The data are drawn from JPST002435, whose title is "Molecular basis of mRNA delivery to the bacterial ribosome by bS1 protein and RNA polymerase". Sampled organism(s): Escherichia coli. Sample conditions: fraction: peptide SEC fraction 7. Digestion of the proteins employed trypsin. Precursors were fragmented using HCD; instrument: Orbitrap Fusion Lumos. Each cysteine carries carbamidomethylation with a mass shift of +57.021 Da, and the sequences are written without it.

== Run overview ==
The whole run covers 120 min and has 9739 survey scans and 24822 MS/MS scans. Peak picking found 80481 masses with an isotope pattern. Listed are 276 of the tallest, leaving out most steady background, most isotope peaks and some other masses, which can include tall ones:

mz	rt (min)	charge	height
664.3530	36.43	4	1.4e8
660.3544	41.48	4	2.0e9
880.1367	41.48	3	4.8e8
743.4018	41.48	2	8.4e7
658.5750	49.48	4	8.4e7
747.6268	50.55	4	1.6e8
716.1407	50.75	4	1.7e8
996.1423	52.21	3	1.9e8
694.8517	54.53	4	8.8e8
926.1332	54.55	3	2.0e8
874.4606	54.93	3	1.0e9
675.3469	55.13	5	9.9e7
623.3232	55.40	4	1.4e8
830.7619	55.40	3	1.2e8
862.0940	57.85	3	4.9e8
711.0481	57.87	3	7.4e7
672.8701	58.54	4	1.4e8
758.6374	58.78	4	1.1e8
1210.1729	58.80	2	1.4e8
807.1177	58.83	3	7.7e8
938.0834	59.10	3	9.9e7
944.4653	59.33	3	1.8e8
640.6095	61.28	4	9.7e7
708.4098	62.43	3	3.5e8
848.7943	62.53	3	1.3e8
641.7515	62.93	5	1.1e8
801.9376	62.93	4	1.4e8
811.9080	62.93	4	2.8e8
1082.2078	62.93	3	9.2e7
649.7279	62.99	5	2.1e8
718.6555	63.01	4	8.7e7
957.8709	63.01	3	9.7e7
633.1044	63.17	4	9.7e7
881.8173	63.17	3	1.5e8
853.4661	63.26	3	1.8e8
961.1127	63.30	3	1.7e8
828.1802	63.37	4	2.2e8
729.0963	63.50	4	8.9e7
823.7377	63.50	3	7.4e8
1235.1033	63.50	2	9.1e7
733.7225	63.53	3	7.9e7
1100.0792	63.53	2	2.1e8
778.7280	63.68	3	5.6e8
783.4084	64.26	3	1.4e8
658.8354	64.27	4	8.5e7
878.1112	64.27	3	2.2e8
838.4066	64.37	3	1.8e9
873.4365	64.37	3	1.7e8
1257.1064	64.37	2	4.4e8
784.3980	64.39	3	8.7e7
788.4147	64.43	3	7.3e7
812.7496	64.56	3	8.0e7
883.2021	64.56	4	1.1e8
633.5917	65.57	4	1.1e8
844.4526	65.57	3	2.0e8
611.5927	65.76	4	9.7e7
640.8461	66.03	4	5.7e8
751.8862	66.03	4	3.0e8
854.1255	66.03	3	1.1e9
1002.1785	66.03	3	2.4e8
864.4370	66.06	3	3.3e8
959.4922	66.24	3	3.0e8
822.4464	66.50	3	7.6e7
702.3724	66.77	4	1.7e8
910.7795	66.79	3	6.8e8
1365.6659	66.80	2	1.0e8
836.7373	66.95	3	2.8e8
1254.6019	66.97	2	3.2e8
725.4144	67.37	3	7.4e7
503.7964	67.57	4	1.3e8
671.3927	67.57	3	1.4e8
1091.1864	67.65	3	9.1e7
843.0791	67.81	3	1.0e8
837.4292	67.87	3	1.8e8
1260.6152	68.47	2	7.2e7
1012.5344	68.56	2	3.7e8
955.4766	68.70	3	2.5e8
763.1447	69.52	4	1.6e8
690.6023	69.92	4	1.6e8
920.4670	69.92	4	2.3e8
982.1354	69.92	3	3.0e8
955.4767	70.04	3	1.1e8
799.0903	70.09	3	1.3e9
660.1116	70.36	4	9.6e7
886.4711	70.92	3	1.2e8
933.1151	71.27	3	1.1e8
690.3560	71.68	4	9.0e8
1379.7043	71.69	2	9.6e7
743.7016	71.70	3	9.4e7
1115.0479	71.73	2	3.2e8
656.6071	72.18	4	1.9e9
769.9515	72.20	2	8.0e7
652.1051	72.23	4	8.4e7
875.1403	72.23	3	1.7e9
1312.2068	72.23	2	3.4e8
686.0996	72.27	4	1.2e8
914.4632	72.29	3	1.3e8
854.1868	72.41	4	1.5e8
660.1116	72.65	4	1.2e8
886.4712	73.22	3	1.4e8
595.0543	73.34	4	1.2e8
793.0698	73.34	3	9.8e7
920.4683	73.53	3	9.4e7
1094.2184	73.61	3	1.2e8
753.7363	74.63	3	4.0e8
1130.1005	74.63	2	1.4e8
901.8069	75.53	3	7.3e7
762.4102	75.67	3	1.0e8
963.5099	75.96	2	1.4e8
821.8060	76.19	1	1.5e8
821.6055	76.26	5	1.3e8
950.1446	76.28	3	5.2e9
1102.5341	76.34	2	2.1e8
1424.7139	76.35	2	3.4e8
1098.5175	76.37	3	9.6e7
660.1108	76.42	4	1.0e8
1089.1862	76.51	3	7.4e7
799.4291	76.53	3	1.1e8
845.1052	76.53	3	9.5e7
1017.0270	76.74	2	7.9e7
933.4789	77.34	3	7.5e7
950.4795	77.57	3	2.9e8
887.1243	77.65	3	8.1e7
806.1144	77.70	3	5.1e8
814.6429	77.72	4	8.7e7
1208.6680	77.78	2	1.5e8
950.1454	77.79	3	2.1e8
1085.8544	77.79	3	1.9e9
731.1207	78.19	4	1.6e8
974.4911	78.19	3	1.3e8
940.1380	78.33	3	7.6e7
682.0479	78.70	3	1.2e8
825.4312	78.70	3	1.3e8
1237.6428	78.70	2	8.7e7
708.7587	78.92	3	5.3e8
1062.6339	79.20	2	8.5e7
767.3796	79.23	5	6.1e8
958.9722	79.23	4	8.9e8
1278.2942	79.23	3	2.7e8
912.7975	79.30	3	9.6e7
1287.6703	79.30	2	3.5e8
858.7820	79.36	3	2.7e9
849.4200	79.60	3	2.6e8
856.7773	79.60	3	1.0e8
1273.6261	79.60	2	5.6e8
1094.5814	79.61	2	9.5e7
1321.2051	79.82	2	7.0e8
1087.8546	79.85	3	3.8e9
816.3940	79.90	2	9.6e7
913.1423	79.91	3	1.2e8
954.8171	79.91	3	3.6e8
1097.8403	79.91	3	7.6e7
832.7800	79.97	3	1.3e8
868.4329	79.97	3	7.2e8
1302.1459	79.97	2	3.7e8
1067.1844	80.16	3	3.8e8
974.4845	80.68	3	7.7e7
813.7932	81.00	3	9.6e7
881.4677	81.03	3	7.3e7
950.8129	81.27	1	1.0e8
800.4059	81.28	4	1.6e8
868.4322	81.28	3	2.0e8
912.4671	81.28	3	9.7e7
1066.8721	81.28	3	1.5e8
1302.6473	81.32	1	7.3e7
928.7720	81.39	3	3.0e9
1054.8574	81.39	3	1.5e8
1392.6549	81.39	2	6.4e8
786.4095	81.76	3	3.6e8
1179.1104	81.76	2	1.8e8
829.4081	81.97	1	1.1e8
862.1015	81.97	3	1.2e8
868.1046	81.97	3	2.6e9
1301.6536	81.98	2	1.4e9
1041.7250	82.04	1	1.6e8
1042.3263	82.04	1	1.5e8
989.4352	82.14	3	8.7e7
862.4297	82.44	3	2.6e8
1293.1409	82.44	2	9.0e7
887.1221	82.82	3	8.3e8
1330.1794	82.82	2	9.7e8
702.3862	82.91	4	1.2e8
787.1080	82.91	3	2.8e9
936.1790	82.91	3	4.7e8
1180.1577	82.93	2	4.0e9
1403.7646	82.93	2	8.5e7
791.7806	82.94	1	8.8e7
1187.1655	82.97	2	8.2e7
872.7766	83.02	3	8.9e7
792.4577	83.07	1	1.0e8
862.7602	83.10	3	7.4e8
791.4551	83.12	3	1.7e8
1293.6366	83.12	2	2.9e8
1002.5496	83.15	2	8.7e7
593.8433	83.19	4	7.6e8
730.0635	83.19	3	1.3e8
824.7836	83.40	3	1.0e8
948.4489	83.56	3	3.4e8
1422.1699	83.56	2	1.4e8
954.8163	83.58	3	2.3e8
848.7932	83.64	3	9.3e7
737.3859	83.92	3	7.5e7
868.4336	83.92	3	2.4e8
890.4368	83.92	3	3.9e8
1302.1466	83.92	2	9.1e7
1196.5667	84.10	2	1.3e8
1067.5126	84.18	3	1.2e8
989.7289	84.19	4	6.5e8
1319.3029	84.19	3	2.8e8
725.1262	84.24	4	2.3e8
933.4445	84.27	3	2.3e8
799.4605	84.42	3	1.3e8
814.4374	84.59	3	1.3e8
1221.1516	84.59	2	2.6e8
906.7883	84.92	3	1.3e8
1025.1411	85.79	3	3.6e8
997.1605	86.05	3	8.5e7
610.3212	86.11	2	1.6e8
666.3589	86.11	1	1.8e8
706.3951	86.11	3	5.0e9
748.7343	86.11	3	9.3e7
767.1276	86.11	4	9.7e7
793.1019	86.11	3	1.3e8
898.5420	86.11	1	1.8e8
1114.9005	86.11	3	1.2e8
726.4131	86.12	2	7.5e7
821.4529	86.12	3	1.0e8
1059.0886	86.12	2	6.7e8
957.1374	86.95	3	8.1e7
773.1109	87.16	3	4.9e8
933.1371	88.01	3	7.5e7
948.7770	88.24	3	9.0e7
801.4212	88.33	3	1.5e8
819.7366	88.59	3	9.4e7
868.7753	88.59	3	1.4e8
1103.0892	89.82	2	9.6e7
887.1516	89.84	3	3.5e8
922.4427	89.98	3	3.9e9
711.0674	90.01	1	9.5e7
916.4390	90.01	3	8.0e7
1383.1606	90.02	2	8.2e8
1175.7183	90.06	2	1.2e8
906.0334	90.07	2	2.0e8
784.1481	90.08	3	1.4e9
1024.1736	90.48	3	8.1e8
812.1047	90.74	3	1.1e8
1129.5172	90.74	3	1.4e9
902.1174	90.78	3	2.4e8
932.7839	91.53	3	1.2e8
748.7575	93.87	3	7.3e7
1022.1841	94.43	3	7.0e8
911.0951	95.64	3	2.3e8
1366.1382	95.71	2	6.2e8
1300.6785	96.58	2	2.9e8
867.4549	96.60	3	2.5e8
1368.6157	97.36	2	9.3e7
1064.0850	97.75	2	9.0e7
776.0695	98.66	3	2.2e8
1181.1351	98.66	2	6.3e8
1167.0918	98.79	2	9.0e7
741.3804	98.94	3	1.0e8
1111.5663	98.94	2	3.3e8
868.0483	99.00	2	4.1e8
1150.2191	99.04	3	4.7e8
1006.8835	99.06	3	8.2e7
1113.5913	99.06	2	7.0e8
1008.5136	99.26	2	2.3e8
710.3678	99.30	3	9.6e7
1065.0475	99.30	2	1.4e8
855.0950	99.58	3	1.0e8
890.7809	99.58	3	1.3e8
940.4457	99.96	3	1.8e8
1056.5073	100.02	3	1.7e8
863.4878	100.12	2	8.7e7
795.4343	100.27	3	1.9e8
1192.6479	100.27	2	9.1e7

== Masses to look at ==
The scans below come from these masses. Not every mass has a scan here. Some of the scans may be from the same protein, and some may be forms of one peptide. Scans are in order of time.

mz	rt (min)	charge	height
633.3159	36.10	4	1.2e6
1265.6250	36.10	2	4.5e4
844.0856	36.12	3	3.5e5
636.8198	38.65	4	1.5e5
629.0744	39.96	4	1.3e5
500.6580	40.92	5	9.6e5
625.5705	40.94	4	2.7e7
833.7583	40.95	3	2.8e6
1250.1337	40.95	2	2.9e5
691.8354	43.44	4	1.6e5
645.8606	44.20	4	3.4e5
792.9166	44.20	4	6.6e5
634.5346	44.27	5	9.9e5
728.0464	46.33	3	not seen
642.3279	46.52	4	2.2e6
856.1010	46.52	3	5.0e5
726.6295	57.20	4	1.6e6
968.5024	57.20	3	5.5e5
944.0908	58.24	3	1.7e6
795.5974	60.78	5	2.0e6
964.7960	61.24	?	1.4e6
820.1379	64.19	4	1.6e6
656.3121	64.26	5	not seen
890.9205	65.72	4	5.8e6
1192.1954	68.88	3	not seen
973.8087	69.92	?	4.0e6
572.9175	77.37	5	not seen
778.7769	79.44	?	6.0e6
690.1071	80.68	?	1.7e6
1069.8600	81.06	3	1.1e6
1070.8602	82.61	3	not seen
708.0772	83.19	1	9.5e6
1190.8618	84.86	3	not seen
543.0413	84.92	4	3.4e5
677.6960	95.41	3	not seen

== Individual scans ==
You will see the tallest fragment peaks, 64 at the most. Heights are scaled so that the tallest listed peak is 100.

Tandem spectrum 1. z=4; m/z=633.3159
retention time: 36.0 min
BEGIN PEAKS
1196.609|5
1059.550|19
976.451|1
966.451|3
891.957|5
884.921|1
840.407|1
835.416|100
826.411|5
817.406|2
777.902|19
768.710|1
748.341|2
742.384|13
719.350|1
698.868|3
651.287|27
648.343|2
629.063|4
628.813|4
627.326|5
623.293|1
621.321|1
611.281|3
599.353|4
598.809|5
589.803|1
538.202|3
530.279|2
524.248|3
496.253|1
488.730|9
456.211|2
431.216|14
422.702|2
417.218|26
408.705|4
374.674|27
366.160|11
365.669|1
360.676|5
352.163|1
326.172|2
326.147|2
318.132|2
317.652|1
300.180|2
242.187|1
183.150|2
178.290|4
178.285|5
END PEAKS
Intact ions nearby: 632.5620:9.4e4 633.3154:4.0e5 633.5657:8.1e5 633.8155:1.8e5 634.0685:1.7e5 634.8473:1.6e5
Matches:
1. INHGDNPLDASTVHPEAYPVVER (prob. 0.99)
Matched peaks: y5(2+) at 300.180; b6(2+) at 326.147; int(PLD) at 326.172; b7-H2O(2+) at 365.669; b7-NH3(2+) at 366.160; b7(2+) at 374.674; b8-NH3(2+) at 422.702; b8(2+) at 431.216; b9(2+) at 488.730; b10(2+) at 524.248; y9(2+) at 530.279; y10-H2O(2+) at 589.803; y10(2+) at 598.809; y5 at 599.353; a6 at 623.293; y17(3+) at 627.326; precursor-H2O(4+) at 628.813; precursor-NH3(4+) at 629.063; y11(2+) at 648.343; b6 at 651.287; y12(2+) at 698.868; y13(2+) at 742.384; b7 at 748.341; y14(2+) at 777.902; y15-H2O(2+) at 826.411; y15(2+) at 835.416; b17(2+) at 884.921; y16(2+) at 891.957; b18(2+) at 966.451; b9 at 976.451; y9 at 1059.550; y10 at 1196.609

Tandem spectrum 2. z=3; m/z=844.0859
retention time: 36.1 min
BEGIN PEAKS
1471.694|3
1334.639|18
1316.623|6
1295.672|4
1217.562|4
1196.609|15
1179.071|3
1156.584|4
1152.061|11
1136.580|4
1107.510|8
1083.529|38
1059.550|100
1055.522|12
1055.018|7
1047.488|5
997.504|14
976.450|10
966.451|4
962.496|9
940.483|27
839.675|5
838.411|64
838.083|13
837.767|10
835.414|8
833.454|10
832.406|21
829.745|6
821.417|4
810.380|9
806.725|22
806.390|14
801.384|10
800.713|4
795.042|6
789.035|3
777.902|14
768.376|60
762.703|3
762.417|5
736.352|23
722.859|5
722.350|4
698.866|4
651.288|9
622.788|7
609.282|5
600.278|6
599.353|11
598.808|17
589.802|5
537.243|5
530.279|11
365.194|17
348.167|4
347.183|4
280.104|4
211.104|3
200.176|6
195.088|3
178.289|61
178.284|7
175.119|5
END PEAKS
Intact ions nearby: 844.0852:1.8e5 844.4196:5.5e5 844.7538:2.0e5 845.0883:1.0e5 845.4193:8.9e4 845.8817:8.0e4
Same neutral mass as scan 1, at another charge and at about the same time. Shared peaks include that scan's y5, y9, y9(2+), y10, y10(2+), y12(2+), y14(2+) and y15(2+).
Matches:
1. INHGDNPLDASTVHPEAYPVVER (prob. 0.99)
Matched peaks: y1 at 175.119; int(HG) at 195.088; b3-H2O at 347.183; b3-NH3 at 348.167; b3 at 365.194; y9(2+) at 530.279; b5 at 537.243; y10-H2O(2+) at 589.802; y10(2+) at 598.808; y5 at 599.353; b12-H2O(2+) at 609.282; b6 at 651.288; y12(2+) at 698.866; b14(2+) at 736.352; y6 at 762.417; y21(3+) at 768.376; y14(2+) at 777.902; y22(3+) at 806.390; y22(3+) 13C at 806.725; y7 at 833.454; y15(2+) at 835.414; precursor-H2O(3+) at 838.083; precursor-NH3(3+) at 838.411; y17(2+) at 940.483; y8 at 962.496; b18(2+) at 966.451; b9 at 976.450; y18(2+) at 997.504; b10 at 1047.488; y19(2+) at 1055.018; y19(2+) 13C at 1055.522; y9 at 1059.550; y20(2+) at 1083.529; y21(2+) at 1152.061; y10 at 1196.609; b12-H2O at 1217.562; y11 at 1295.672; b13-H2O at 1316.623; b13 at 1334.639; b14 at 1471.694

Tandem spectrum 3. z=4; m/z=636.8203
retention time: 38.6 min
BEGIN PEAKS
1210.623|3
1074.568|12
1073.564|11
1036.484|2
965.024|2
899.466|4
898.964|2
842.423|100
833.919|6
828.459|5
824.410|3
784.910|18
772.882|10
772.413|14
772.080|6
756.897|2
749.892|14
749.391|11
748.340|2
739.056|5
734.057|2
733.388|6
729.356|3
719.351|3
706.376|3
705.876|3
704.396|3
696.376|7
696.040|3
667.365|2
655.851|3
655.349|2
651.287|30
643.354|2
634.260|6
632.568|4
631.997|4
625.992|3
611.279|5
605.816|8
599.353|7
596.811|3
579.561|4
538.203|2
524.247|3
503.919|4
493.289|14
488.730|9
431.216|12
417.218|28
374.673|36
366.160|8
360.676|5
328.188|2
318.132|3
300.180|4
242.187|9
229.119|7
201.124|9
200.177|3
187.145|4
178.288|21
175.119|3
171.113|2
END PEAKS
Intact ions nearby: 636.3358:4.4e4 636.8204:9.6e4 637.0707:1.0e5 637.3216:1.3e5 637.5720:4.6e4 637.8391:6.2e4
Relative to scan 2, this peptide measures about 14.02 Da heavier. The peaks in common include that scan's b6, y1 and y5. Moved by the same mass, divided by the ion's charge: that scan's y9 to 1073.564, y10 to 1210.623, y10(2+) to 605.816, y12(2+) to 705.876, y14(2+) to 784.910.
Matches:
1. INHGDNPLDASTVHPE(+14.02)AYPVVER (prob. 0.85)
Matched peaks: y1 at 175.119; int(TV) at 201.124; int(LD) at 229.119; y5(2+) at 300.180; int(VVE) at 328.188; b7-NH3(2+) at 366.160; b7(2+) at 374.673; b8(2+) at 431.216; b9(2+) at 488.730; b10(2+) at 524.247; y10-H2O(2+) at 596.811; y5 at 599.353; y10(2+) at 605.816; y17(3+) at 631.997; precursor-NH3(4+) at 632.568; b6-NH3 at 634.260; b6 at 651.287; y11(2+) at 655.349; y11(2+) 13C at 655.851; y12(2+) at 705.876; y12(2+) 13C at 706.376; b7 at 748.340; y13(2+) at 749.391; y13(2+) 13C at 749.892; y14(2+) at 784.910; y15(2+) at 842.423; y16(2+) at 898.964; y16(2+) 13C at 899.466; y9 at 1073.564; y9 13C at 1074.568; y10 at 1210.623

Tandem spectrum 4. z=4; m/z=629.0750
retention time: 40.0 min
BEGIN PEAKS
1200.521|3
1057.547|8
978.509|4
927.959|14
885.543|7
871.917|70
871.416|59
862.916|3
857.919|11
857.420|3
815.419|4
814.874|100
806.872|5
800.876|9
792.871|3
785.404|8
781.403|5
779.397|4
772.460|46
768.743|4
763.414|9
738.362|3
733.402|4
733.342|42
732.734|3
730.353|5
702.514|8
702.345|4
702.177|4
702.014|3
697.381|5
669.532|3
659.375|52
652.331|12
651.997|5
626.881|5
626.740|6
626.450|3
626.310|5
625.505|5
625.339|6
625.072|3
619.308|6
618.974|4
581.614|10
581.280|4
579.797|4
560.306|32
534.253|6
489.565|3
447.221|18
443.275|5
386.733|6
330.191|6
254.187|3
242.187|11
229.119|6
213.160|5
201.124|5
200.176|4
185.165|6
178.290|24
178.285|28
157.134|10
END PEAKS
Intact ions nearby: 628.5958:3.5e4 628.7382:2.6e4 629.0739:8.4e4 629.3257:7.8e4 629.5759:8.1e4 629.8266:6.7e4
Matches: no confident match

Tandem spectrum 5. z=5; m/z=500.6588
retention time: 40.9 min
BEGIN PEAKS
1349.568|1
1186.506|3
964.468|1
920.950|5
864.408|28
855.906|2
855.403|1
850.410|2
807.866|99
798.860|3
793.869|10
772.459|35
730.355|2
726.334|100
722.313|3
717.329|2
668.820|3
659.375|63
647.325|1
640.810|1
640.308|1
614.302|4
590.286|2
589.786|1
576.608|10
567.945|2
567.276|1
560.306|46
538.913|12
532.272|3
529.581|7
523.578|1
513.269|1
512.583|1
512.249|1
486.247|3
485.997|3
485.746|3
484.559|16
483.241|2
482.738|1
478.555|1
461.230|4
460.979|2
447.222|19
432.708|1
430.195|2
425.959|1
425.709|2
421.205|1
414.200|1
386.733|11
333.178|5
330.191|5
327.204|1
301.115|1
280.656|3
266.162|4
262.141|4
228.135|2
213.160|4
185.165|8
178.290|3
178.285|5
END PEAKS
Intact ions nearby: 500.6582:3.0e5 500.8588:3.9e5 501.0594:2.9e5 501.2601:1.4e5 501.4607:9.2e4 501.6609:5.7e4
Matches:
1. HKAEYTPHVDTGDYIIVLNADK (prob. 0.99)
Matched peaks: int(IV-CO) at 185.165; int(IV) at 213.160; int(LN) at 228.135; y2 at 262.141; b2 at 266.162; y5(2+) at 280.656; int(NAD) at 301.115; int(VLN) at 327.204; y6(2+) at 330.191; y3 at 333.178; y7(2+) at 386.733; int(LNAD) at 414.200; y4-NH3 at 430.195; y4 at 447.222; b8(2+) at 482.738; b13(3+) at 484.559; b9(2+) at 532.272; b14(3+) at 538.913; y5 at 560.306; b15(3+) at 576.608; b10(2+) at 589.786; b10(2+) 13C at 590.286; b16(3+) at 614.302; b11(2+) at 640.308; b11(2+) 13C at 640.810; b17(3+) at 647.325; y6 at 659.375; b12(2+) at 668.820; b13-H2O(2+) at 717.329; b13(2+) at 726.334; b6 at 730.355; y7 at 772.459; b14-H2O(2+) at 798.860; b14(2+) at 807.866; b15-H2O(2+) at 855.403; b15-H2O(2+) 13C at 855.906; b15(2+) at 864.408; b16(2+) at 920.950; b8 at 964.468

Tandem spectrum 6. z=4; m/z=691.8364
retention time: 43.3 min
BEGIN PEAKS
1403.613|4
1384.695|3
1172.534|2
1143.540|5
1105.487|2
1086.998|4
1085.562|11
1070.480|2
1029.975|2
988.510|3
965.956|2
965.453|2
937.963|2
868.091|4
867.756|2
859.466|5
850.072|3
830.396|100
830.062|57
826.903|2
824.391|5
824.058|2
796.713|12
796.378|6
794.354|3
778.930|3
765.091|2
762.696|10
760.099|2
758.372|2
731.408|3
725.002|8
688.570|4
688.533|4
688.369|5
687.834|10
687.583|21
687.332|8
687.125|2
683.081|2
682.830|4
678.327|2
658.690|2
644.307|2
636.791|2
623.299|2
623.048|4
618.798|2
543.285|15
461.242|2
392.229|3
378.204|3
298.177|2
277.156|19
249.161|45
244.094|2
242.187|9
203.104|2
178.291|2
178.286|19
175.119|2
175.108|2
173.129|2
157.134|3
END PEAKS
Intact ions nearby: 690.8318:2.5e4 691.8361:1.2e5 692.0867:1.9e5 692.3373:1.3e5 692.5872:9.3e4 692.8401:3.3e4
Matches:
1. YITTLNENYHMPAMPEGAEEGIRK (prob. 0.99)
Matched peaks: int(TT-CO) at 175.108; int(TT) at 203.104; int(NE) at 244.094; a2 at 249.161; b2 at 277.156; b3 at 378.204; b4-H2O at 461.242; y10(2+) at 543.285; precursor-H2O(4+) at 687.332; precursor-NH3(4+) at 687.583; precursor-NH3(4+) 13C at 687.834; b6-H2O at 688.369; y19(3+) at 725.002; y6 at 731.408; y14(2+) at 758.372; y20(3+) at 762.696; y21(3+) at 796.378; y21(3+) 13C at 796.713; y15(2+) at 826.903; y22(3+) at 830.062; y22(3+) 13C at 830.396; y8 at 859.466; y23(3+) at 867.756; y23(3+) 13C at 868.091; y17(2+) at 965.453; y17(2+) 13C at 965.956; y9 at 988.510; y18(2+) at 1029.975; y10 at 1085.562; y19(2+) at 1086.998; y20(2+) at 1143.540; y13 at 1384.695

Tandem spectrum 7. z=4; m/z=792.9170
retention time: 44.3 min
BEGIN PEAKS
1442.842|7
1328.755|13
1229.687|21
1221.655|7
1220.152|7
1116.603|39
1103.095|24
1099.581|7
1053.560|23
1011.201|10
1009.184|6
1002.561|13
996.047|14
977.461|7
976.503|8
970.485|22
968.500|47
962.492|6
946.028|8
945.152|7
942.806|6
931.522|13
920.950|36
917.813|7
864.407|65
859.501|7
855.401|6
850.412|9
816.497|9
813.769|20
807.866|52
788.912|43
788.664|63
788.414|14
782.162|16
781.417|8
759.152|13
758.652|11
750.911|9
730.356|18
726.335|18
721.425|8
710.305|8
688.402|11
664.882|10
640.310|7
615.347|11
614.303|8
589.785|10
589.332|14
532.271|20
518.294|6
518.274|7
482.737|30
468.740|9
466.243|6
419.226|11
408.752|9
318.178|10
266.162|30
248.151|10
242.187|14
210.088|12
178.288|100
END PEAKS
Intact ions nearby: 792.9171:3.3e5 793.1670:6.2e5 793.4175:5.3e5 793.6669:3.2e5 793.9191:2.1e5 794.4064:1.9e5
Compared with scan 5, this peptide measures about 669.38 Da heavier. Recurring here: scan 5's b9(2+), b10(2+), b11(2+), b13(2+), b14(2+), b15(2+), b16(2+) and b16(3+). Moved by the same mass, divided by the ion's charge: that scan's y2 to 931.522 (y9 here), y3 to 1002.561 (y10 here), y4 to 1116.603 (y11 here), y5 to 1229.687 (y12 here), y5(2+) to 615.347 (y12(2+) here).
Matches:
1. HKAEYTPHVDTGDYIIVLNADKVAVTGNK (prob. 0.99)
Matched peaks: b2-H2O at 248.151; b2 at 266.162; y3 at 318.178; y8(2+) at 408.752; y4 at 419.226; b4 at 466.243; b8(2+) at 482.737; y5 at 518.294; b9(2+) at 532.271; y6 at 589.332; b10(2+) at 589.785; b16(3+) at 614.303; y12(2+) at 615.347; b11(2+) at 640.310; y13(2+) at 664.882; y7 at 688.402; y14(2+) at 721.425; b13(2+) at 726.335; b6 at 730.356; y28(4+) at 758.652; y22(3+) at 781.417; precursor-H2O(4+) at 788.414; precursor-NH3(4+) at 788.664; precursor-NH3(4+) 13C at 788.912; b14(2+) at 807.866; y23(3+) at 813.769; y8 at 816.497; b15-H2O(2+) at 855.401; y16(2+) at 859.501; b15(2+) at 864.407; b16(2+) at 920.950; y9 at 931.522; y27(3+) at 968.500; b17(2+) at 970.485; y19(2+) at 996.047; y10 at 1002.561; y28(3+) at 1011.201; y20(2+) at 1053.560; y11-NH3 at 1099.581; y21(2+) at 1103.095; y11 at 1116.603; y23(2+) at 1220.152; y12 at 1229.687; y13 at 1328.755

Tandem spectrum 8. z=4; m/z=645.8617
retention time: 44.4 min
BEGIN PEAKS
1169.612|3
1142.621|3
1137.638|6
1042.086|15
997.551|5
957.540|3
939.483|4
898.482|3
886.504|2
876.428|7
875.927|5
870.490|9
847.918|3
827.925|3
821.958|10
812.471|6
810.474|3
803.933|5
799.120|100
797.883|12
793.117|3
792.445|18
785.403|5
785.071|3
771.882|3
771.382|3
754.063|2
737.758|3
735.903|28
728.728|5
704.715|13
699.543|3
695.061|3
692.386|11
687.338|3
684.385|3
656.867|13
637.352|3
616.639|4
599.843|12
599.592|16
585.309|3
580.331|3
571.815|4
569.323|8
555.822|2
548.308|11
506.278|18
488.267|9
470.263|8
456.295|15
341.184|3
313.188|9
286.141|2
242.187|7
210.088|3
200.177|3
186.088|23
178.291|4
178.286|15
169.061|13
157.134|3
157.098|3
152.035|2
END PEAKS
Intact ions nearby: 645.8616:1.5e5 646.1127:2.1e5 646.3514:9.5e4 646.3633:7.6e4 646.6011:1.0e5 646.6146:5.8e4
Matches:
1. GQPSKPFVGVLSAGINAASPNKELAK (prob. 0.90)
Matched peaks: int(VG) at 157.098; b2-NH3 at 169.061; b2 at 186.088; int(PSK) at 313.188; y10-NH3(2+) at 506.278; b11(2+) at 555.822; y11(2+) at 571.815; y24(4+) at 599.592; y24(4+) 13C at 599.843; y13(2+) at 656.867; y14(2+) at 692.386; y21(3+) at 695.061; y15(2+) at 735.903; y22(3+) at 737.758; y16(2+) at 792.445; y24(3+) at 799.120; b17-NH3(2+) at 803.933; y18(2+) at 870.490; y8 at 886.504; b9 at 898.482; y9 at 957.540; b10 at 997.551; y21(2+) at 1042.086; y11 at 1142.621

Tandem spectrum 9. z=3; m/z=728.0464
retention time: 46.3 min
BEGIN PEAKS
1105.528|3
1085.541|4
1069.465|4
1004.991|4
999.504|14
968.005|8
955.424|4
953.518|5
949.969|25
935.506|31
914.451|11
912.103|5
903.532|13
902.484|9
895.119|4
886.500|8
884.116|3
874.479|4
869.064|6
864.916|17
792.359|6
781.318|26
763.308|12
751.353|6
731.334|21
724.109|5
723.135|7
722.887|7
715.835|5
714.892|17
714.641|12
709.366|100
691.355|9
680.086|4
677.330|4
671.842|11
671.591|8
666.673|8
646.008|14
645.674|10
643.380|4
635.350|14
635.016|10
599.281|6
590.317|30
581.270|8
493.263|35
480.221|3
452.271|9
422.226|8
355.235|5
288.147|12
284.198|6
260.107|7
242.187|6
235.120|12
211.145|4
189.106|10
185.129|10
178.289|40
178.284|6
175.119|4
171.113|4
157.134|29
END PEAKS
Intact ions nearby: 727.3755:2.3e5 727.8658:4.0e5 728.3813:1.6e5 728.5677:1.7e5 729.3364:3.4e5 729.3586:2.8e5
Matches:
1. ALVAVNLASEEPYHNALNEK (prob. 0.90)
Matched peaks: a2 at 157.134; b2 at 185.129; b3 at 284.198; b4 at 355.235; y10-NH3(2+) at 599.281; y18(3+) at 666.673; y12(2+) at 715.835; y13(2+) at 751.353; y15(2+) at 864.916; y16(2+) at 914.451; y17(2+) at 949.969; y18(2+) at 999.504; y9 at 1085.541

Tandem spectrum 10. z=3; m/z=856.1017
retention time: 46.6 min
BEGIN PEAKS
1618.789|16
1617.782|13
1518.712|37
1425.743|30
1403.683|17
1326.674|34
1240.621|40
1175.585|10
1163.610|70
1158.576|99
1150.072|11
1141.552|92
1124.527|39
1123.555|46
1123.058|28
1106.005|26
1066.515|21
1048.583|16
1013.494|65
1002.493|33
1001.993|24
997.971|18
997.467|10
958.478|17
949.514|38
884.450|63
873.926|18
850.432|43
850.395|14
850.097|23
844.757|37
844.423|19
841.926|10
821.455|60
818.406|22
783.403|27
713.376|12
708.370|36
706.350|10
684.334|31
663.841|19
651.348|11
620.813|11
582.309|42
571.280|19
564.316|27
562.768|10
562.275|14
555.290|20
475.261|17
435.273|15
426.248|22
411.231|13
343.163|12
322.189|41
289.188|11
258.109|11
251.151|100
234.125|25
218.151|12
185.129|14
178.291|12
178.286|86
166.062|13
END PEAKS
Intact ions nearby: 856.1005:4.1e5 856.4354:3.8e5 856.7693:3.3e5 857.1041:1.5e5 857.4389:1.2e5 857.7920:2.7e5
Matches:
1. LHALESGIQVDYVQETVEEHAAK (prob. 0.99)
Matched peaks: int(AL) at 185.129; y2 at 218.151; b2 at 251.151; int(QE) at 258.109; y3 at 289.188; b3 at 322.189; int(QVD) at 343.163; b8(2+) at 411.231; y4 at 426.248; b4 at 435.273; b9(2+) at 475.261; y5 at 555.290; y10-H2O(2+) at 562.275; y10-NH3(2+) at 562.768; b5 at 564.316; y10(2+) at 571.280; b11(2+) at 582.309; y11(2+) at 620.813; b6 at 651.348; b12(2+) at 663.841; y6 at 684.334; b7 at 708.370; b13(2+) at 713.376; y7 at 783.403; y22(3+) at 818.406; b8 at 821.455; b15(2+) at 841.926; precursor-H2O(3+) at 850.097; precursor-NH3(3+) at 850.432; y8 at 884.450; b9 at 949.514; y17(2+) at 958.478; y18(2+) at 1001.993; y18(2+) 13C at 1002.493; y9 at 1013.494; b10 at 1048.583; y19(2+) at 1066.515; y20(2+) at 1123.058; y20(2+) 13C at 1123.555; y10-NH3 at 1124.527; y10 at 1141.552; y21-NH3(2+) at 1150.072; y21(2+) at 1158.576; b11 at 1163.610; y11 at 1240.621; b12 at 1326.674; y12 at 1403.683; b13 at 1425.743; y13 at 1518.712; y14 at 1617.782; y14 13C at 1618.789

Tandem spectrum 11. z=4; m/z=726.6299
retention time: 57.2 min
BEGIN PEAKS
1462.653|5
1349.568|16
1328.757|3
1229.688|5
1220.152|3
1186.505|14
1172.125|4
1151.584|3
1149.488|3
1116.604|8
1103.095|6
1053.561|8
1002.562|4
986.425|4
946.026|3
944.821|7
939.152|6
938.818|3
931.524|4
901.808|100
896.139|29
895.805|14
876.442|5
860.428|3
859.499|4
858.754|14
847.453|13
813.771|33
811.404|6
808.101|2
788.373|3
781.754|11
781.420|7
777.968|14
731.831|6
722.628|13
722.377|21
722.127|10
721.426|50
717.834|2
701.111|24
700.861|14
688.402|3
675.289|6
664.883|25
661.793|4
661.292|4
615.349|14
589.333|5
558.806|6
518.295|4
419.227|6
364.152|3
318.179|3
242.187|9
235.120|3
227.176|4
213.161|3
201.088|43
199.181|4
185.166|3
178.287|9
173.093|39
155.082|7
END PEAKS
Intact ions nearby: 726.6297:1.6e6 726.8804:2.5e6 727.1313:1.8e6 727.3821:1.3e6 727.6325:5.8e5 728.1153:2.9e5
Compared with scan 7, the neutral mass is about 265.15 Da lighter. Shared peaks include scan 7's y13(2+), y14(2+), y16(2+), y20(2+), y21(2+), y22(3+), y23(2+) and y23(3+). Moved by the same mass, divided by the ion's charge: scan 7's b4 to 201.088 (b2 here), b14(2+) to 675.289 (b12(2+) here), b15(2+) to 731.831 (b13(2+) here), b16(2+) to 788.373 (b14(2+) here).
Matches:
1. AEYTPHVDTGDYIIVLNADKVAVTGNK (prob. 0.99)
Matched peaks: a2 at 173.093; int(IV-CO) at 185.166; int(II-CO) at 199.181; b2 at 201.088; int(IV) at 213.161; int(II) at 227.176; int(PH) at 235.120; y3 at 318.179; b3 at 364.152; y4 at 419.227; y5 at 518.295; y11(2+) at 558.806; y6 at 589.333; y12(2+) at 615.349; y13(2+) at 664.883; b12(2+) at 675.289; y7 at 688.402; y14(2+) at 721.426; precursor-H2O(4+) at 722.127; precursor-NH3(4+) at 722.377; precursor-NH3(4+) 13C at 722.628; b13(2+) at 731.831; y15(2+) at 777.968; y22(3+) at 781.420; y22(3+) 13C at 781.754; b14(2+) at 788.373; y23(3+) at 813.771; y24(3+) at 847.453; y16(2+) at 859.499; y25(3+) at 901.808; y9 at 931.524; y26(3+) at 944.821; y10 at 1002.562; y20(2+) at 1053.561; y21(2+) at 1103.095; y11 at 1116.604; b11 at 1186.505; y23(2+) at 1220.152; y12 at 1229.688; y13 at 1328.757; b12 at 1349.568; b13 at 1462.653

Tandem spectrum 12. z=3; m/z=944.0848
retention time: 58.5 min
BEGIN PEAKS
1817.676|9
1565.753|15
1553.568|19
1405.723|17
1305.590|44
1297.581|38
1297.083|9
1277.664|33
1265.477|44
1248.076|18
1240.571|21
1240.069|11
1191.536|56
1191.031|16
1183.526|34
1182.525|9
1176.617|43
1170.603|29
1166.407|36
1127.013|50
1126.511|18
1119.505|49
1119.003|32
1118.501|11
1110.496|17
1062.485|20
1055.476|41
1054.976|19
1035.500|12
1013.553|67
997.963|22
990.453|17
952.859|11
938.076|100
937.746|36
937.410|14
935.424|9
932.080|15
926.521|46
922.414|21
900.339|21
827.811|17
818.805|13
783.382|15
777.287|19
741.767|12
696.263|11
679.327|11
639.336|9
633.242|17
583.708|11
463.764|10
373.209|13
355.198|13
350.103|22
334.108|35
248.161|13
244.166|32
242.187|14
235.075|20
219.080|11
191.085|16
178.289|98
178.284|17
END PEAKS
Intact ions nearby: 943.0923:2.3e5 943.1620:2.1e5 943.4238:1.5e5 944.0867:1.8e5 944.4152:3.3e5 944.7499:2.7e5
Matches:
1. SPDQYGDNCEVCGATYSPTELIEPK (prob. 0.90)
Matched peaks: y2 at 244.166; y3-H2O at 355.198; y3 at 373.209; y8(2+) at 463.764; y11(2+) at 639.336; y14(2+) at 783.382; y8 at 926.521; precursor-H2O(3+) at 938.076; y9 at 1013.553; b10 at 1166.407; y10 at 1176.617; b11 at 1265.477; y11 at 1277.664; y13 at 1405.723; b14 at 1553.568; y14 at 1565.753; b16 at 1817.676
Likely interfering peptide: SM(+15.99)DLEQECEQLREELNETNSETK [z=3] - b2 at 235.075; y2 at 248.161; b3 at 350.103; y6 at 679.327; y8 at 922.414; y9 at 1035.500

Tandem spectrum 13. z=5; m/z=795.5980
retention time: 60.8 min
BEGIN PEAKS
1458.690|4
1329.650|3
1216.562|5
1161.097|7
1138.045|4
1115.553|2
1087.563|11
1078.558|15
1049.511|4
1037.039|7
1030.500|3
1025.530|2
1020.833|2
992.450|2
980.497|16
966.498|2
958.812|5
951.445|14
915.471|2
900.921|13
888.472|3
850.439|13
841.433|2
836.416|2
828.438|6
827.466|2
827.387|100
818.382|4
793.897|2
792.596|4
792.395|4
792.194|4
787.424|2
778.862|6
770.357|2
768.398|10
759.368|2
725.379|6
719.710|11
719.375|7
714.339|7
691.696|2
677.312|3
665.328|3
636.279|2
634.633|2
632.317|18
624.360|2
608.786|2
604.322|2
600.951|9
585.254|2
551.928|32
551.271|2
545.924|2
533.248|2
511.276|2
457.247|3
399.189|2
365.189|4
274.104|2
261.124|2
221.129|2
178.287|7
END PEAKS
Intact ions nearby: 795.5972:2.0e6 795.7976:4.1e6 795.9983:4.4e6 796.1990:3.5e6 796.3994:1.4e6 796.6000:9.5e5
Matches:
1. DRFNVPVSDADIEKLPYITFPEGSEEHTYLHAQR (prob. 0.99)
Matched peaks: int(PY) at 261.124; int(SDA) at 274.104; b6(2+) at 365.189; int(PVSD) at 399.189; y4 at 511.276; b4 at 533.248; b10(2+) at 551.271; y14(3+) at 551.928; int(PVSDAD) at 585.254; y15(3+) at 600.951; a5 at 604.322; b11(2+) at 608.786; y5 at 624.360; b5 at 632.317; y16(3+) at 634.633; b12(2+) at 665.328; y11-NH3(2+) at 677.312; b18(3+) at 691.696; y12(2+) at 714.339; int(PYITFP) at 719.375; b19(3+) at 725.379; y13(2+) at 778.862; y6 at 787.424; precursor-NH3(5+) at 792.194; precursor-NH3(5+) 13C at 792.395; precursor-NH3(5+) 13C2 at 792.596; b14(2+) at 793.897; y14-H2O(2+) at 818.382; y14(2+) at 827.387; b7 at 828.438; b15-H2O(2+) at 841.433; b15(2+) at 850.439; y7 at 888.472; y15(2+) at 900.921; b8 at 915.471; y16(2+) at 951.445; b17(2+) at 980.497; y8 at 1025.530; b9 at 1030.500; b18(2+) at 1037.039; y27(3+) at 1049.511; b19-H2O(2+) at 1078.558; b19(2+) at 1087.563; y19(2+) at 1138.045; b20(2+) at 1161.097; b11 at 1216.562; b12 at 1329.650; b13 at 1458.690

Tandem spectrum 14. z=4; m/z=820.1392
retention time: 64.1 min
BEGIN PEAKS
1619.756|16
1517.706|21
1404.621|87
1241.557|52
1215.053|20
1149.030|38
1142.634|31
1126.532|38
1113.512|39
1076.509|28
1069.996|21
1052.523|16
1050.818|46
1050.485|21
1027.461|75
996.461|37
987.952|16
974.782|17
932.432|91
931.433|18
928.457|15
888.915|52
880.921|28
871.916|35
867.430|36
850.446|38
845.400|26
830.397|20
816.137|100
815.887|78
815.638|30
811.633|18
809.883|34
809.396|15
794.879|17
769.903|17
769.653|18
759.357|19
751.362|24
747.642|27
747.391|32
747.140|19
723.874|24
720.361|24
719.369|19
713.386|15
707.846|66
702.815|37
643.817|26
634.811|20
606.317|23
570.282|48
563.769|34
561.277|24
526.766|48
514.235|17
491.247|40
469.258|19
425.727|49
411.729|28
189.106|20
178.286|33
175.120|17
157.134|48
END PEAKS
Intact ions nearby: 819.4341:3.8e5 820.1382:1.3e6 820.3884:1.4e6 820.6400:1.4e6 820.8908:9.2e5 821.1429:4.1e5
Matches:
1. KDLELGGHMASFQSSATIYDVCFNHFFR (prob. 0.99)
Matched peaks: y1 at 175.120; b8(2+) at 425.727; y3 at 469.258; b9(2+) at 491.247; y7(2+) at 514.235; b10(2+) at 526.766; b11-H2O(2+) at 561.277; y8(2+) at 563.769; b11(2+) at 570.282; y4 at 606.317; b12-H2O(2+) at 634.811; b12(2+) at 643.817; y10(2+) at 702.815; b13(2+) at 707.846; b7 at 713.386; y5 at 720.361; b14(2+) at 751.362; y11(2+) at 759.357; b15(2+) at 794.879; y12(2+) at 809.883; precursor-H2O(4+) at 815.638; precursor-NH3(4+) at 815.887; precursor-NH3(4+) 13C at 816.137; b16(2+) at 830.397; y13(2+) at 845.400; b8 at 850.446; y6 at 867.430; b17-H2O(2+) at 871.916; b17(2+) at 880.921; y14(2+) at 888.915; b18-H2O(2+) at 928.457; y24(3+) at 931.433; y15(2+) at 932.432; y16-NH3(2+) at 987.952; y16(2+) at 996.461; y7 at 1027.461; y27(3+) at 1050.485; y27(3+) 13C at 1050.818; b10 at 1052.523; y17(2+) at 1069.996; b20(2+) at 1076.509; y18(2+) at 1113.512; y8 at 1126.532; y19(2+) at 1149.030; y9 at 1241.557; y10 at 1404.621; y11 at 1517.706

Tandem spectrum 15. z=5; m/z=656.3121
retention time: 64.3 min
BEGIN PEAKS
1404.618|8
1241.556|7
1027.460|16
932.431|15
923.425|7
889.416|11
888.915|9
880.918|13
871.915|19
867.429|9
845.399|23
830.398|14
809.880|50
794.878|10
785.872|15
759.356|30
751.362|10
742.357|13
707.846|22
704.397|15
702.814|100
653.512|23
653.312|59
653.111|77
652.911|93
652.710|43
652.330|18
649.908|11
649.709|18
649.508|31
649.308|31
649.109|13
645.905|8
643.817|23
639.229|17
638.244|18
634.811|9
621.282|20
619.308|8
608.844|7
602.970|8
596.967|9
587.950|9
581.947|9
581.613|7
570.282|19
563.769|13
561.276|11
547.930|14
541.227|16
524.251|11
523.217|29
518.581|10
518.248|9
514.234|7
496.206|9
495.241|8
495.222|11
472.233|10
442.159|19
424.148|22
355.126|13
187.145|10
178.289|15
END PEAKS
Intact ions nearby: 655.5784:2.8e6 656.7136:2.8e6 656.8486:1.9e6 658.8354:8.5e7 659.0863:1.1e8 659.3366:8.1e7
Same neutral mass as scan 14, in a different charge state and at about the same time. Shared peaks include scan 14's y9, y10, y10(2+), y11(2+), y12(2+), y13(2+), y14(2+) and y15(2+).
Matches:
1. KDLELGGHMASFQSSATIYDVCFNHFFR (prob. 0.90)
Matched peaks: b13(3+) at 472.233; y7(2+) at 514.234; b10-NH3(2+) at 518.248; b11-H2O(2+) at 561.276; y8(2+) at 563.769; b11(2+) at 570.282; y9(2+) at 621.282; b12-H2O(2+) at 634.811; b12(2+) at 643.817; precursor-H2O(5+) at 652.710; precursor-NH3(5+) at 652.911; precursor-NH3(5+) 13C at 653.111; precursor-NH3(5+) 13C2 at 653.312; precursor-NH3(5+) 13C3 at 653.512; y10(2+) at 702.814; b13(2+) at 707.846; b14-H2O(2+) at 742.357; b14(2+) at 751.362; y11(2+) at 759.356; b15-H2O(2+) at 785.872; b15(2+) at 794.878; y12(2+) at 809.880; b16(2+) at 830.398; y13(2+) at 845.399; y6 at 867.429; b17-H2O(2+) at 871.915; b17(2+) at 880.918; y14(2+) at 888.915; y14(2+) 13C at 889.416; y15-H2O(2+) at 923.425; y15(2+) at 932.431; y7 at 1027.460; y9 at 1241.556; y10 at 1404.618

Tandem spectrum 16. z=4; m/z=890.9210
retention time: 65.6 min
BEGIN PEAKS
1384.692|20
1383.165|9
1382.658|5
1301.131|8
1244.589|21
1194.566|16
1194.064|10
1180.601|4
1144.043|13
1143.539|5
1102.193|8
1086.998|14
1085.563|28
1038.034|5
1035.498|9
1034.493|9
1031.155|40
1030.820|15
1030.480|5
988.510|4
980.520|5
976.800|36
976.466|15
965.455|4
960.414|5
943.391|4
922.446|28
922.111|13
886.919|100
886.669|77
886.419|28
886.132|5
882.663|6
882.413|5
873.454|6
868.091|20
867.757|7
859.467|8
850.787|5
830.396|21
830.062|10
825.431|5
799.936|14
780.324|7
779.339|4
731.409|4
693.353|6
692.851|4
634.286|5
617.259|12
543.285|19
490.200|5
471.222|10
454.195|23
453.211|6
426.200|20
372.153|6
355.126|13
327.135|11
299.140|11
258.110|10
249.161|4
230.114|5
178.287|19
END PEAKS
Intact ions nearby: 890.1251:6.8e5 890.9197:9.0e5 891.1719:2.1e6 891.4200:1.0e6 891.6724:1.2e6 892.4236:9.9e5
Against scan 6, this peptide measures about 796.34 Da heavier. Shared peaks include scan 6's y10, y10(2+), y13, y17(2+), y19(2+), y20(2+), y22(3+) and y23(3+).
Matches:
1. QENVYYYITTLNENYHMPAMPEGAEEGIRK (prob. 0.99)
Matched peaks: a2 at 230.114; b2 at 258.110; int(YY-CO) at 299.140; int(YY) at 327.135; b3-NH3 at 355.126; b3 at 372.153; b4-H2O at 453.211; b4-NH3 at 454.195; b4 at 471.222; int(YYY) at 490.200; y10(2+) at 543.285; b5-NH3 at 617.259; b5 at 634.286; y13(2+) at 692.851; y13(2+) 13C at 693.353; y6 at 731.409; b6-H2O at 779.339; b6-NH3 at 780.324; y22(3+) at 830.062; y22(3+) 13C at 830.396; y8 at 859.467; y23(3+) at 867.757; y23(3+) 13C at 868.091; precursor-H2O(4+) at 886.419; precursor-NH3(4+) at 886.669; precursor-NH3(4+) 13C at 886.919; y24(3+) at 922.111; y24(3+) 13C at 922.446; b7-NH3 at 943.391; b7 at 960.414; y17(2+) at 965.455; y25(3+) at 976.466; y25(3+) 13C at 976.800; y9 at 988.510; y26(3+) at 1030.820; y26(3+) 13C at 1031.155; y10 at 1085.563; y19(2+) at 1086.998; y20(2+) at 1143.539; y20(2+) 13C at 1144.043; y21(2+) at 1194.064; y21(2+) 13C at 1194.566; y22(2+) at 1244.589; y23(2+) at 1301.131; y24(2+) at 1382.658; y24(2+) 13C at 1383.165; y13 at 1384.692

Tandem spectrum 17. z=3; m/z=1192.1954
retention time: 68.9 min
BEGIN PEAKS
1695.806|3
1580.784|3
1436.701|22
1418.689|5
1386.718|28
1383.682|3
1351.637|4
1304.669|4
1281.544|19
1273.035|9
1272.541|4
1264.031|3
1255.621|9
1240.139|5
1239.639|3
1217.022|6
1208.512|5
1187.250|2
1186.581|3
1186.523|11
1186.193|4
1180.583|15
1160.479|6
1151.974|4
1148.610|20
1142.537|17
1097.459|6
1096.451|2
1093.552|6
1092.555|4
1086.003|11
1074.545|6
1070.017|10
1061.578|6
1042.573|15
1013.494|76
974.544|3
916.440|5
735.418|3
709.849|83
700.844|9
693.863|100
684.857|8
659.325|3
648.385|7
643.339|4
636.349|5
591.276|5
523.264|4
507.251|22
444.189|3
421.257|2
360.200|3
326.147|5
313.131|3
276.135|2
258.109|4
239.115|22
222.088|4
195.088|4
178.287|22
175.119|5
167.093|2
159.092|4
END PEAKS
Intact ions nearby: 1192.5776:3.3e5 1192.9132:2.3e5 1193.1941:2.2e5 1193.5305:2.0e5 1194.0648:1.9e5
Matches:
1. QEWQEENTLHEW(+3.99)DEGEFQLEPPLDTEEGR (prob. 0.30)
Matched peaks: W immonium at 159.092; y1 at 175.119; b2 at 258.109; b3 at 444.189; y9(2+) at 507.251; y5 at 591.276; y8 at 916.440; y9 at 1013.494; b17(2+) at 1096.451; y10 at 1142.537; b18-NH3(2+) at 1151.974; b18(2+) at 1160.479; precursor-H2O(3+) at 1186.193; precursor-NH3(3+) at 1186.523; b19-NH3(2+) at 1208.512; b19(2+) at 1217.022; y11 at 1255.621; b20-H2O(2+) at 1272.541; b20-NH3(2+) at 1273.035; b20(2+) at 1281.544; y12 at 1383.682

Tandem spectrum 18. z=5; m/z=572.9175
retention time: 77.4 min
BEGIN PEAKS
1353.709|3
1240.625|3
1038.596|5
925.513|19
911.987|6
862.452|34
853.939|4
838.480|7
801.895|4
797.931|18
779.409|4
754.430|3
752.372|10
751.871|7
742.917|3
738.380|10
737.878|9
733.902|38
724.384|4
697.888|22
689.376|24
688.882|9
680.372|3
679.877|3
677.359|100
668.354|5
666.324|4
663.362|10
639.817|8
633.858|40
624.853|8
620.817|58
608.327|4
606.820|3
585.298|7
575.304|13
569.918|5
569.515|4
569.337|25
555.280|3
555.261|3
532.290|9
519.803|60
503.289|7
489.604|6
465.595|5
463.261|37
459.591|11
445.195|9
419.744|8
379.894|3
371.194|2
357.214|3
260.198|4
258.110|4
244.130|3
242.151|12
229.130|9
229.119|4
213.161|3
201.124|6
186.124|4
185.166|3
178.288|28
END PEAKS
Matches:
1. VVW(+3.99)HNRPFEAIIQEVISGGHDLVLK (prob. 0.35)
Matched peaks: int(VI-CO) at 185.166; int(IS) at 201.124; int(VI) at 213.161; int(EV) at 229.119; y6(3+) at 242.151; int(QE) at 258.110; y2 at 260.198; int(VISG) at 357.214; int(IQE) at 371.194; y11(3+) at 379.894; y8(2+) at 419.744; y9(2+) at 463.261; y13(3+) at 465.595; b12(3+) at 489.604; y14(3+) at 503.289; y10(2+) at 519.803; b13(3+) at 532.290; y11(2+) at 569.337; precursor-NH3(5+) at 569.515; b14(3+) at 575.304; b9(2+) at 585.298; b15(3+) at 608.327; b10(2+) at 620.817; y12-H2O(2+) at 624.853; y12(2+) at 633.858; b11-H2O(2+) at 668.354; b11(2+) at 677.359; y13-H2O(2+) at 688.882; y13-NH3(2+) at 689.376; y13(2+) at 697.888; b12(2+) at 733.902; y14(2+) at 754.430; b13(2+) at 797.931; y8 at 838.480; b14-NH3(2+) at 853.939; b14(2+) at 862.452; b15(2+) at 911.987; y9 at 925.513; y10 at 1038.596; b10 at 1240.625; b11 at 1353.709

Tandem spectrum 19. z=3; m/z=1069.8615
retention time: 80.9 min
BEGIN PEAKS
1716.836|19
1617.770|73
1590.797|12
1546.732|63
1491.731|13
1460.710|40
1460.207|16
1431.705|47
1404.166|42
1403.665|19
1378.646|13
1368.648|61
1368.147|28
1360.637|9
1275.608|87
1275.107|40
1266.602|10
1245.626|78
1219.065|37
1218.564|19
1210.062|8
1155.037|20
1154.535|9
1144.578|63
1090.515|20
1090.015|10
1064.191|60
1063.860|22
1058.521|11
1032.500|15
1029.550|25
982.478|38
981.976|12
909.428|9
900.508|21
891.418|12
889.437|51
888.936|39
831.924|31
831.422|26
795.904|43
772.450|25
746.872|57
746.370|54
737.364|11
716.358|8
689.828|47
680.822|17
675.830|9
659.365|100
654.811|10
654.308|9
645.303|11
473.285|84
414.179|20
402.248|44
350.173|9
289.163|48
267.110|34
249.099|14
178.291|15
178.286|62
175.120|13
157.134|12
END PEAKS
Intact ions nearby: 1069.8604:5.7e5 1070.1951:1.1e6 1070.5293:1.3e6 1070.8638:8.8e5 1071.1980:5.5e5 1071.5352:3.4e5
Matches:
1. EHFFGKYPETAALVADWTDEQIWALNR (prob. 0.99)
Matched peaks: y1 at 175.120; b2-H2O at 249.099; b2 at 267.110; y2 at 289.163; y3 at 402.248; b3 at 414.179; y4 at 473.285; b11-H2O(2+) at 645.303; b11(2+) at 654.308; b11(2+) 13C at 654.811; y5 at 659.365; b12-H2O(2+) at 680.822; b12(2+) at 689.828; y11(2+) at 716.358; b13-H2O(2+) at 737.364; b6 at 746.370; y6 at 772.450; b14(2+) at 795.904; b15(2+) at 831.422; b15(2+) 13C at 831.924; b16(2+) at 888.936; b16(2+) 13C at 889.437; b7-H2O at 891.418; y7 at 900.508; b7 at 909.428; b17(2+) at 981.976; y8 at 1029.550; b18(2+) at 1032.500; precursor-H2O(3+) at 1063.860; precursor-NH3(3+) at 1064.191; b19(2+) at 1090.015; b19(2+) 13C at 1090.515; y9 at 1144.578; b20(2+) at 1154.535; b20(2+) 13C at 1155.037; b21-NH3(2+) at 1210.062; b21(2+) at 1218.564; b21(2+) 13C at 1219.065; y10 at 1245.626; b22-NH3(2+) at 1266.602; b22(2+) at 1275.107; b22(2+) 13C at 1275.608; b12-H2O at 1360.637; b23(2+) at 1368.147; b23(2+) 13C at 1368.648; b12 at 1378.646; b24(2+) at 1403.665; b24(2+) 13C at 1404.166; y11 at 1431.705; b25(2+) at 1460.207; b25(2+) 13C at 1460.710; b13 at 1491.731; y12 at 1546.732; b14 at 1590.797; y13 at 1617.770; y14 at 1716.836

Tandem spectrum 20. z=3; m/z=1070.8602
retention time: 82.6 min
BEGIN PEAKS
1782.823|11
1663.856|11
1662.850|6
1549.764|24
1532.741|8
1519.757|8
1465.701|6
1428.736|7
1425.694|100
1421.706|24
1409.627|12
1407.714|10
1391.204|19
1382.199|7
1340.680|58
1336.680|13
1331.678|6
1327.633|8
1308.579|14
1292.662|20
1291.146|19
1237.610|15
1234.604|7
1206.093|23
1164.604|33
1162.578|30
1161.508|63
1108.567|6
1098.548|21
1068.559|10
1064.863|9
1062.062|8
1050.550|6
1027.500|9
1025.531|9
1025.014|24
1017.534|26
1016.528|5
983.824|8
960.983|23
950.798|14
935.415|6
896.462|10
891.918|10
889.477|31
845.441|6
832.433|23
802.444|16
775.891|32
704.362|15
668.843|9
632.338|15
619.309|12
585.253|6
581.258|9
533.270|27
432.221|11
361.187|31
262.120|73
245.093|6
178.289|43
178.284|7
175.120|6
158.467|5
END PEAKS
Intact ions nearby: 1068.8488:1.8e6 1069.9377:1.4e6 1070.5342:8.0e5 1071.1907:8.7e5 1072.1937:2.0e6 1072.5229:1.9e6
Matches:
1. FNVPVSDADIEKLPYITFPEGSEEHTYL (prob. 0.90)
Matched peaks: b2-NH3 at 245.093; b2 at 262.120; b3 at 361.187; y4 at 533.270; y10(2+) at 581.258; int(PVSDAD) at 585.253; y15(2+) at 891.918; y8 at 935.415; y25(3+) at 950.798; y26(3+) at 983.824; b18-H2O(2+) at 1016.528; b18(2+) at 1025.531; precursor-H2O(3+) at 1064.863; y10 at 1161.508; y11 at 1308.579; y23(2+) at 1327.633; y12 at 1409.627; y25(2+) at 1425.694; b13 at 1428.736; y15 at 1782.823

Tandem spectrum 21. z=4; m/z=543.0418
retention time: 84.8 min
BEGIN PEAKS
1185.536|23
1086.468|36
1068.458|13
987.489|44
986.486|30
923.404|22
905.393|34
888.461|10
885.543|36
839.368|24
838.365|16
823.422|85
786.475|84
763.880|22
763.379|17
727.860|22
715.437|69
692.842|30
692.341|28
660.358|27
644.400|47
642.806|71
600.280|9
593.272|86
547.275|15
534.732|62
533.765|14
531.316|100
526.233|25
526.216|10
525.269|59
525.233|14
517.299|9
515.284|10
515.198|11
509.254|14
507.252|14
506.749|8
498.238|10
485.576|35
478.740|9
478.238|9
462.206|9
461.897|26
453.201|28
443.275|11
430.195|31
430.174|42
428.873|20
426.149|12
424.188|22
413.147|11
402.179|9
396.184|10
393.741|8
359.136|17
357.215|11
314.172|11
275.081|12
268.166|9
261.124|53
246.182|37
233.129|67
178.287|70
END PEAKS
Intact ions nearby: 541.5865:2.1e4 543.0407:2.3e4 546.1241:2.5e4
Matches:
1. HHFEVDASYVVVAALGE(+14.02)LAK (prob. 0.35)
Matched peaks: int(LGE(+14.02)) at 314.172; y8(2+) at 393.741; b11(3+) at 428.873; y9(2+) at 443.275; b8-H2O(2+) at 453.201; b12(3+) at 461.897; b8(2+) at 462.206; b13(3+) at 485.576; b14(3+) at 509.254; y5 at 531.316; b9-H2O(2+) at 534.732; b10(2+) at 593.272; b11(2+) at 642.806; y6 at 644.400; b12(2+) at 692.341; b12(2+) 13C at 692.842; y7 at 715.437; b13(2+) at 727.860; b14(2+) at 763.379; b14(2+) 13C at 763.880; y8 at 786.475; y9 at 885.543; b8-H2O at 905.393; b8 at 923.404; b9-H2O at 1068.458; b9 at 1086.468; b10 at 1185.536

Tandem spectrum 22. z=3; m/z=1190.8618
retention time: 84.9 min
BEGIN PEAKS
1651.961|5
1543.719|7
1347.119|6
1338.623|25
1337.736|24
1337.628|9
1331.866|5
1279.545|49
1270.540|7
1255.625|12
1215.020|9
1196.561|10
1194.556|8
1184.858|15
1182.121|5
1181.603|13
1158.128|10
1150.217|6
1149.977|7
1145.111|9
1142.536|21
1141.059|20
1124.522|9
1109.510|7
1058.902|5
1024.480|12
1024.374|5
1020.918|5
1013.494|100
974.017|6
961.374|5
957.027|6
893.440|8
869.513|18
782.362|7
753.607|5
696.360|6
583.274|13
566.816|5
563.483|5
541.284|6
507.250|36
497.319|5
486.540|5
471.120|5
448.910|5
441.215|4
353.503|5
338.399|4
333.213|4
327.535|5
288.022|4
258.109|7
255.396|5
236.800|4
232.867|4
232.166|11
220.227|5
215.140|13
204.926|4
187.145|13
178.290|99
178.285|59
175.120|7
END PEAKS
Matches:
1. QEWQEENTLHEWDEGEFQLEPPLDTEEGR (prob. 0.60)
Matched peaks: y1 at 175.120; b2 at 258.109; y9(2+) at 507.250; y9 at 1013.494; b16(2+) at 1020.918; y10-H2O at 1124.522; y10 at 1142.536; b18-NH3(2+) at 1149.977; precursor-H2O(3+) at 1184.858; b19(2+) at 1215.020; y11 at 1255.625; b20-H2O(2+) at 1270.540; b20(2+) at 1279.545

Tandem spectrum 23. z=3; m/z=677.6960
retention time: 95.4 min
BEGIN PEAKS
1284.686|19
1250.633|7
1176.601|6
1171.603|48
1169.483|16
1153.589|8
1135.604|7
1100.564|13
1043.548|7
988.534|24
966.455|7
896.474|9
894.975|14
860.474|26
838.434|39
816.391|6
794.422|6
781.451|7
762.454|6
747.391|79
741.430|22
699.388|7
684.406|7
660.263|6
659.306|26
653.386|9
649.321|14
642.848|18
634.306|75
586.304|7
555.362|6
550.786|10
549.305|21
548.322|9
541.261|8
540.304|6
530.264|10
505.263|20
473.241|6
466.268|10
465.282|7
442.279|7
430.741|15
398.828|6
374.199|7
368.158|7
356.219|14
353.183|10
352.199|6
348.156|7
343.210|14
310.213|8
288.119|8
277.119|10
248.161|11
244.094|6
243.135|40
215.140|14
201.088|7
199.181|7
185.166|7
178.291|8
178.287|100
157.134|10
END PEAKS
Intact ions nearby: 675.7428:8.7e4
Matches:
1. LELPSLQDFGALLEE(+14.02)QSK (prob. 0.55)
2. LELPSLQDFGALLEEQSK(+14.02) (prob. 0.10)
Same sequence; the site is what is uncertain.
Matched peaks for the first candidate: a2 at 215.140; b2 at 243.135; int(QD) at 244.094; b3 at 356.219; y6(2+) at 374.199; y7(2+) at 430.741; y4 at 505.263; b5 at 540.304; int(PSLQD) at 541.261; y5 at 634.306; b6 at 653.386; y6 at 747.391; b7 at 781.451; y15(2+) at 838.434; y7 at 860.474; y16(2+) at 894.975; b8 at 896.474; y9 at 988.534; b9 at 1043.548; b10 at 1100.564; y10 at 1135.604; b11-H2O at 1153.589; b11 at 1171.603; y11 at 1250.633; b12 at 1284.686

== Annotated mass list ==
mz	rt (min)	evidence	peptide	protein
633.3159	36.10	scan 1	INHGDNPLDASTVHPEAYPVVER	yhgF
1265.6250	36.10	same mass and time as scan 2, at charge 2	INHGDNPLDASTVHPEAYPVVER	yhgF
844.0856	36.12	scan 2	INHGDNPLDASTVHPEAYPVVER	yhgF
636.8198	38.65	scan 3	INHGDNPLDASTVHPE(+14.02)AYPVVER	yhgF
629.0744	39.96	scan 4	unlabelled	-
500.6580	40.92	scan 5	HKAEYTPHVDTGDYIIVLNADK	rplM
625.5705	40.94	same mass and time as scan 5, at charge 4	HKAEYTPHVDTGDYIIVLNADK	rplM
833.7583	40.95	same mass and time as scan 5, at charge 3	HKAEYTPHVDTGDYIIVLNADK	rplM
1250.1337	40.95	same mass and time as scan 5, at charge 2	HKAEYTPHVDTGDYIIVLNADK	rplM
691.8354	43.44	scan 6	YITTLNENYHMPAMPEGAEEGIRK	aceE
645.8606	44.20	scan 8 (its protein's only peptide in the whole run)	GQPSKPFVGVLSAGINAASPNKELAK	malE (rests on one peptide)
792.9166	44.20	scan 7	HKAEYTPHVDTGDYIIVLNADKVAVTGNK	rplM
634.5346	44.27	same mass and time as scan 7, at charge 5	HKAEYTPHVDTGDYIIVLNADKVAVTGNK	rplM
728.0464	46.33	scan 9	ALVAVNLASEEPYHNALNEK	uspE
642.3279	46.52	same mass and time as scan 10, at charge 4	LHALESGIQVDYVQETVEEHAAK	ubiG
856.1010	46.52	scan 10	LHALESGIQVDYVQETVEEHAAK	ubiG
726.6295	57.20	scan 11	AEYTPHVDTGDYIIVLNADKVAVTGNK	rplM
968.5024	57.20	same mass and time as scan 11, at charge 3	AEYTPHVDTGDYIIVLNADKVAVTGNK	rplM
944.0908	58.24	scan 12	SPDQYGDNCEVCGATYSPTELIEPK	metG
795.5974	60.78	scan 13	DRFNVPVSDADIEKLPYITFPEGSEEHTYLHAQR	aceE
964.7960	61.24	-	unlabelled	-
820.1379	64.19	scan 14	KDLELGGHMASFQSSATIYDVCFNHFFR	aceE
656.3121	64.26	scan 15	KDLELGGHMASFQSSATIYDVCFNHFFR	aceE
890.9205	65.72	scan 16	QENVYYYITTLNENYHMPAMPEGAEEGIRK	aceE
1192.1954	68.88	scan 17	QEWQEENTLHEW(+3.99)DEGEFQLEPPLDTEEGR (only a guess)	msyB, if the peptide is right
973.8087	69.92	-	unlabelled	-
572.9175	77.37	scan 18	VVW(+3.99)HNRPFEAIIQEVISGGHDLVLK (only a guess)	uspE, if the peptide is right
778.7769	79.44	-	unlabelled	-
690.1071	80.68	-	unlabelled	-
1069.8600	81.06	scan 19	EHFFGKYPETAALVADWTDEQIWALNR	aceE
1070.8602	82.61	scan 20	FNVPVSDADIEKLPYITFPEGSEEHTYL	aceE
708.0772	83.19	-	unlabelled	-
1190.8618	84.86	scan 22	QEWQEENTLHEWDEGEFQLEPPLDTEEGR (uncertain)	msyB, if the peptide is right
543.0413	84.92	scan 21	HHFEVDASYVVVAALGE(+14.02)LAK (only a guess)	aceE, if the peptide is right
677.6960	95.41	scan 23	LELPSLQDFGALLEE(+14.02)QSK (uncertain)	aceE, if the peptide is right

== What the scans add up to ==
- Scans 5, 7 and 11: 3 peptides of Large ribosomal subunit protein uL13 (rplM, P0AA12). These scans cover residues 40-68 of its 142 residues.
- Scans 6, 13, 14, 15, 16, 19 and 20: 6 peptides of Pyruvate dehydrogenase E1 component (aceE, P0AFG9). These scans cover residues 100-127, 336-362, 423-456 and 683-712 of its 887 residues. Scans 21 and 23 may belong here too.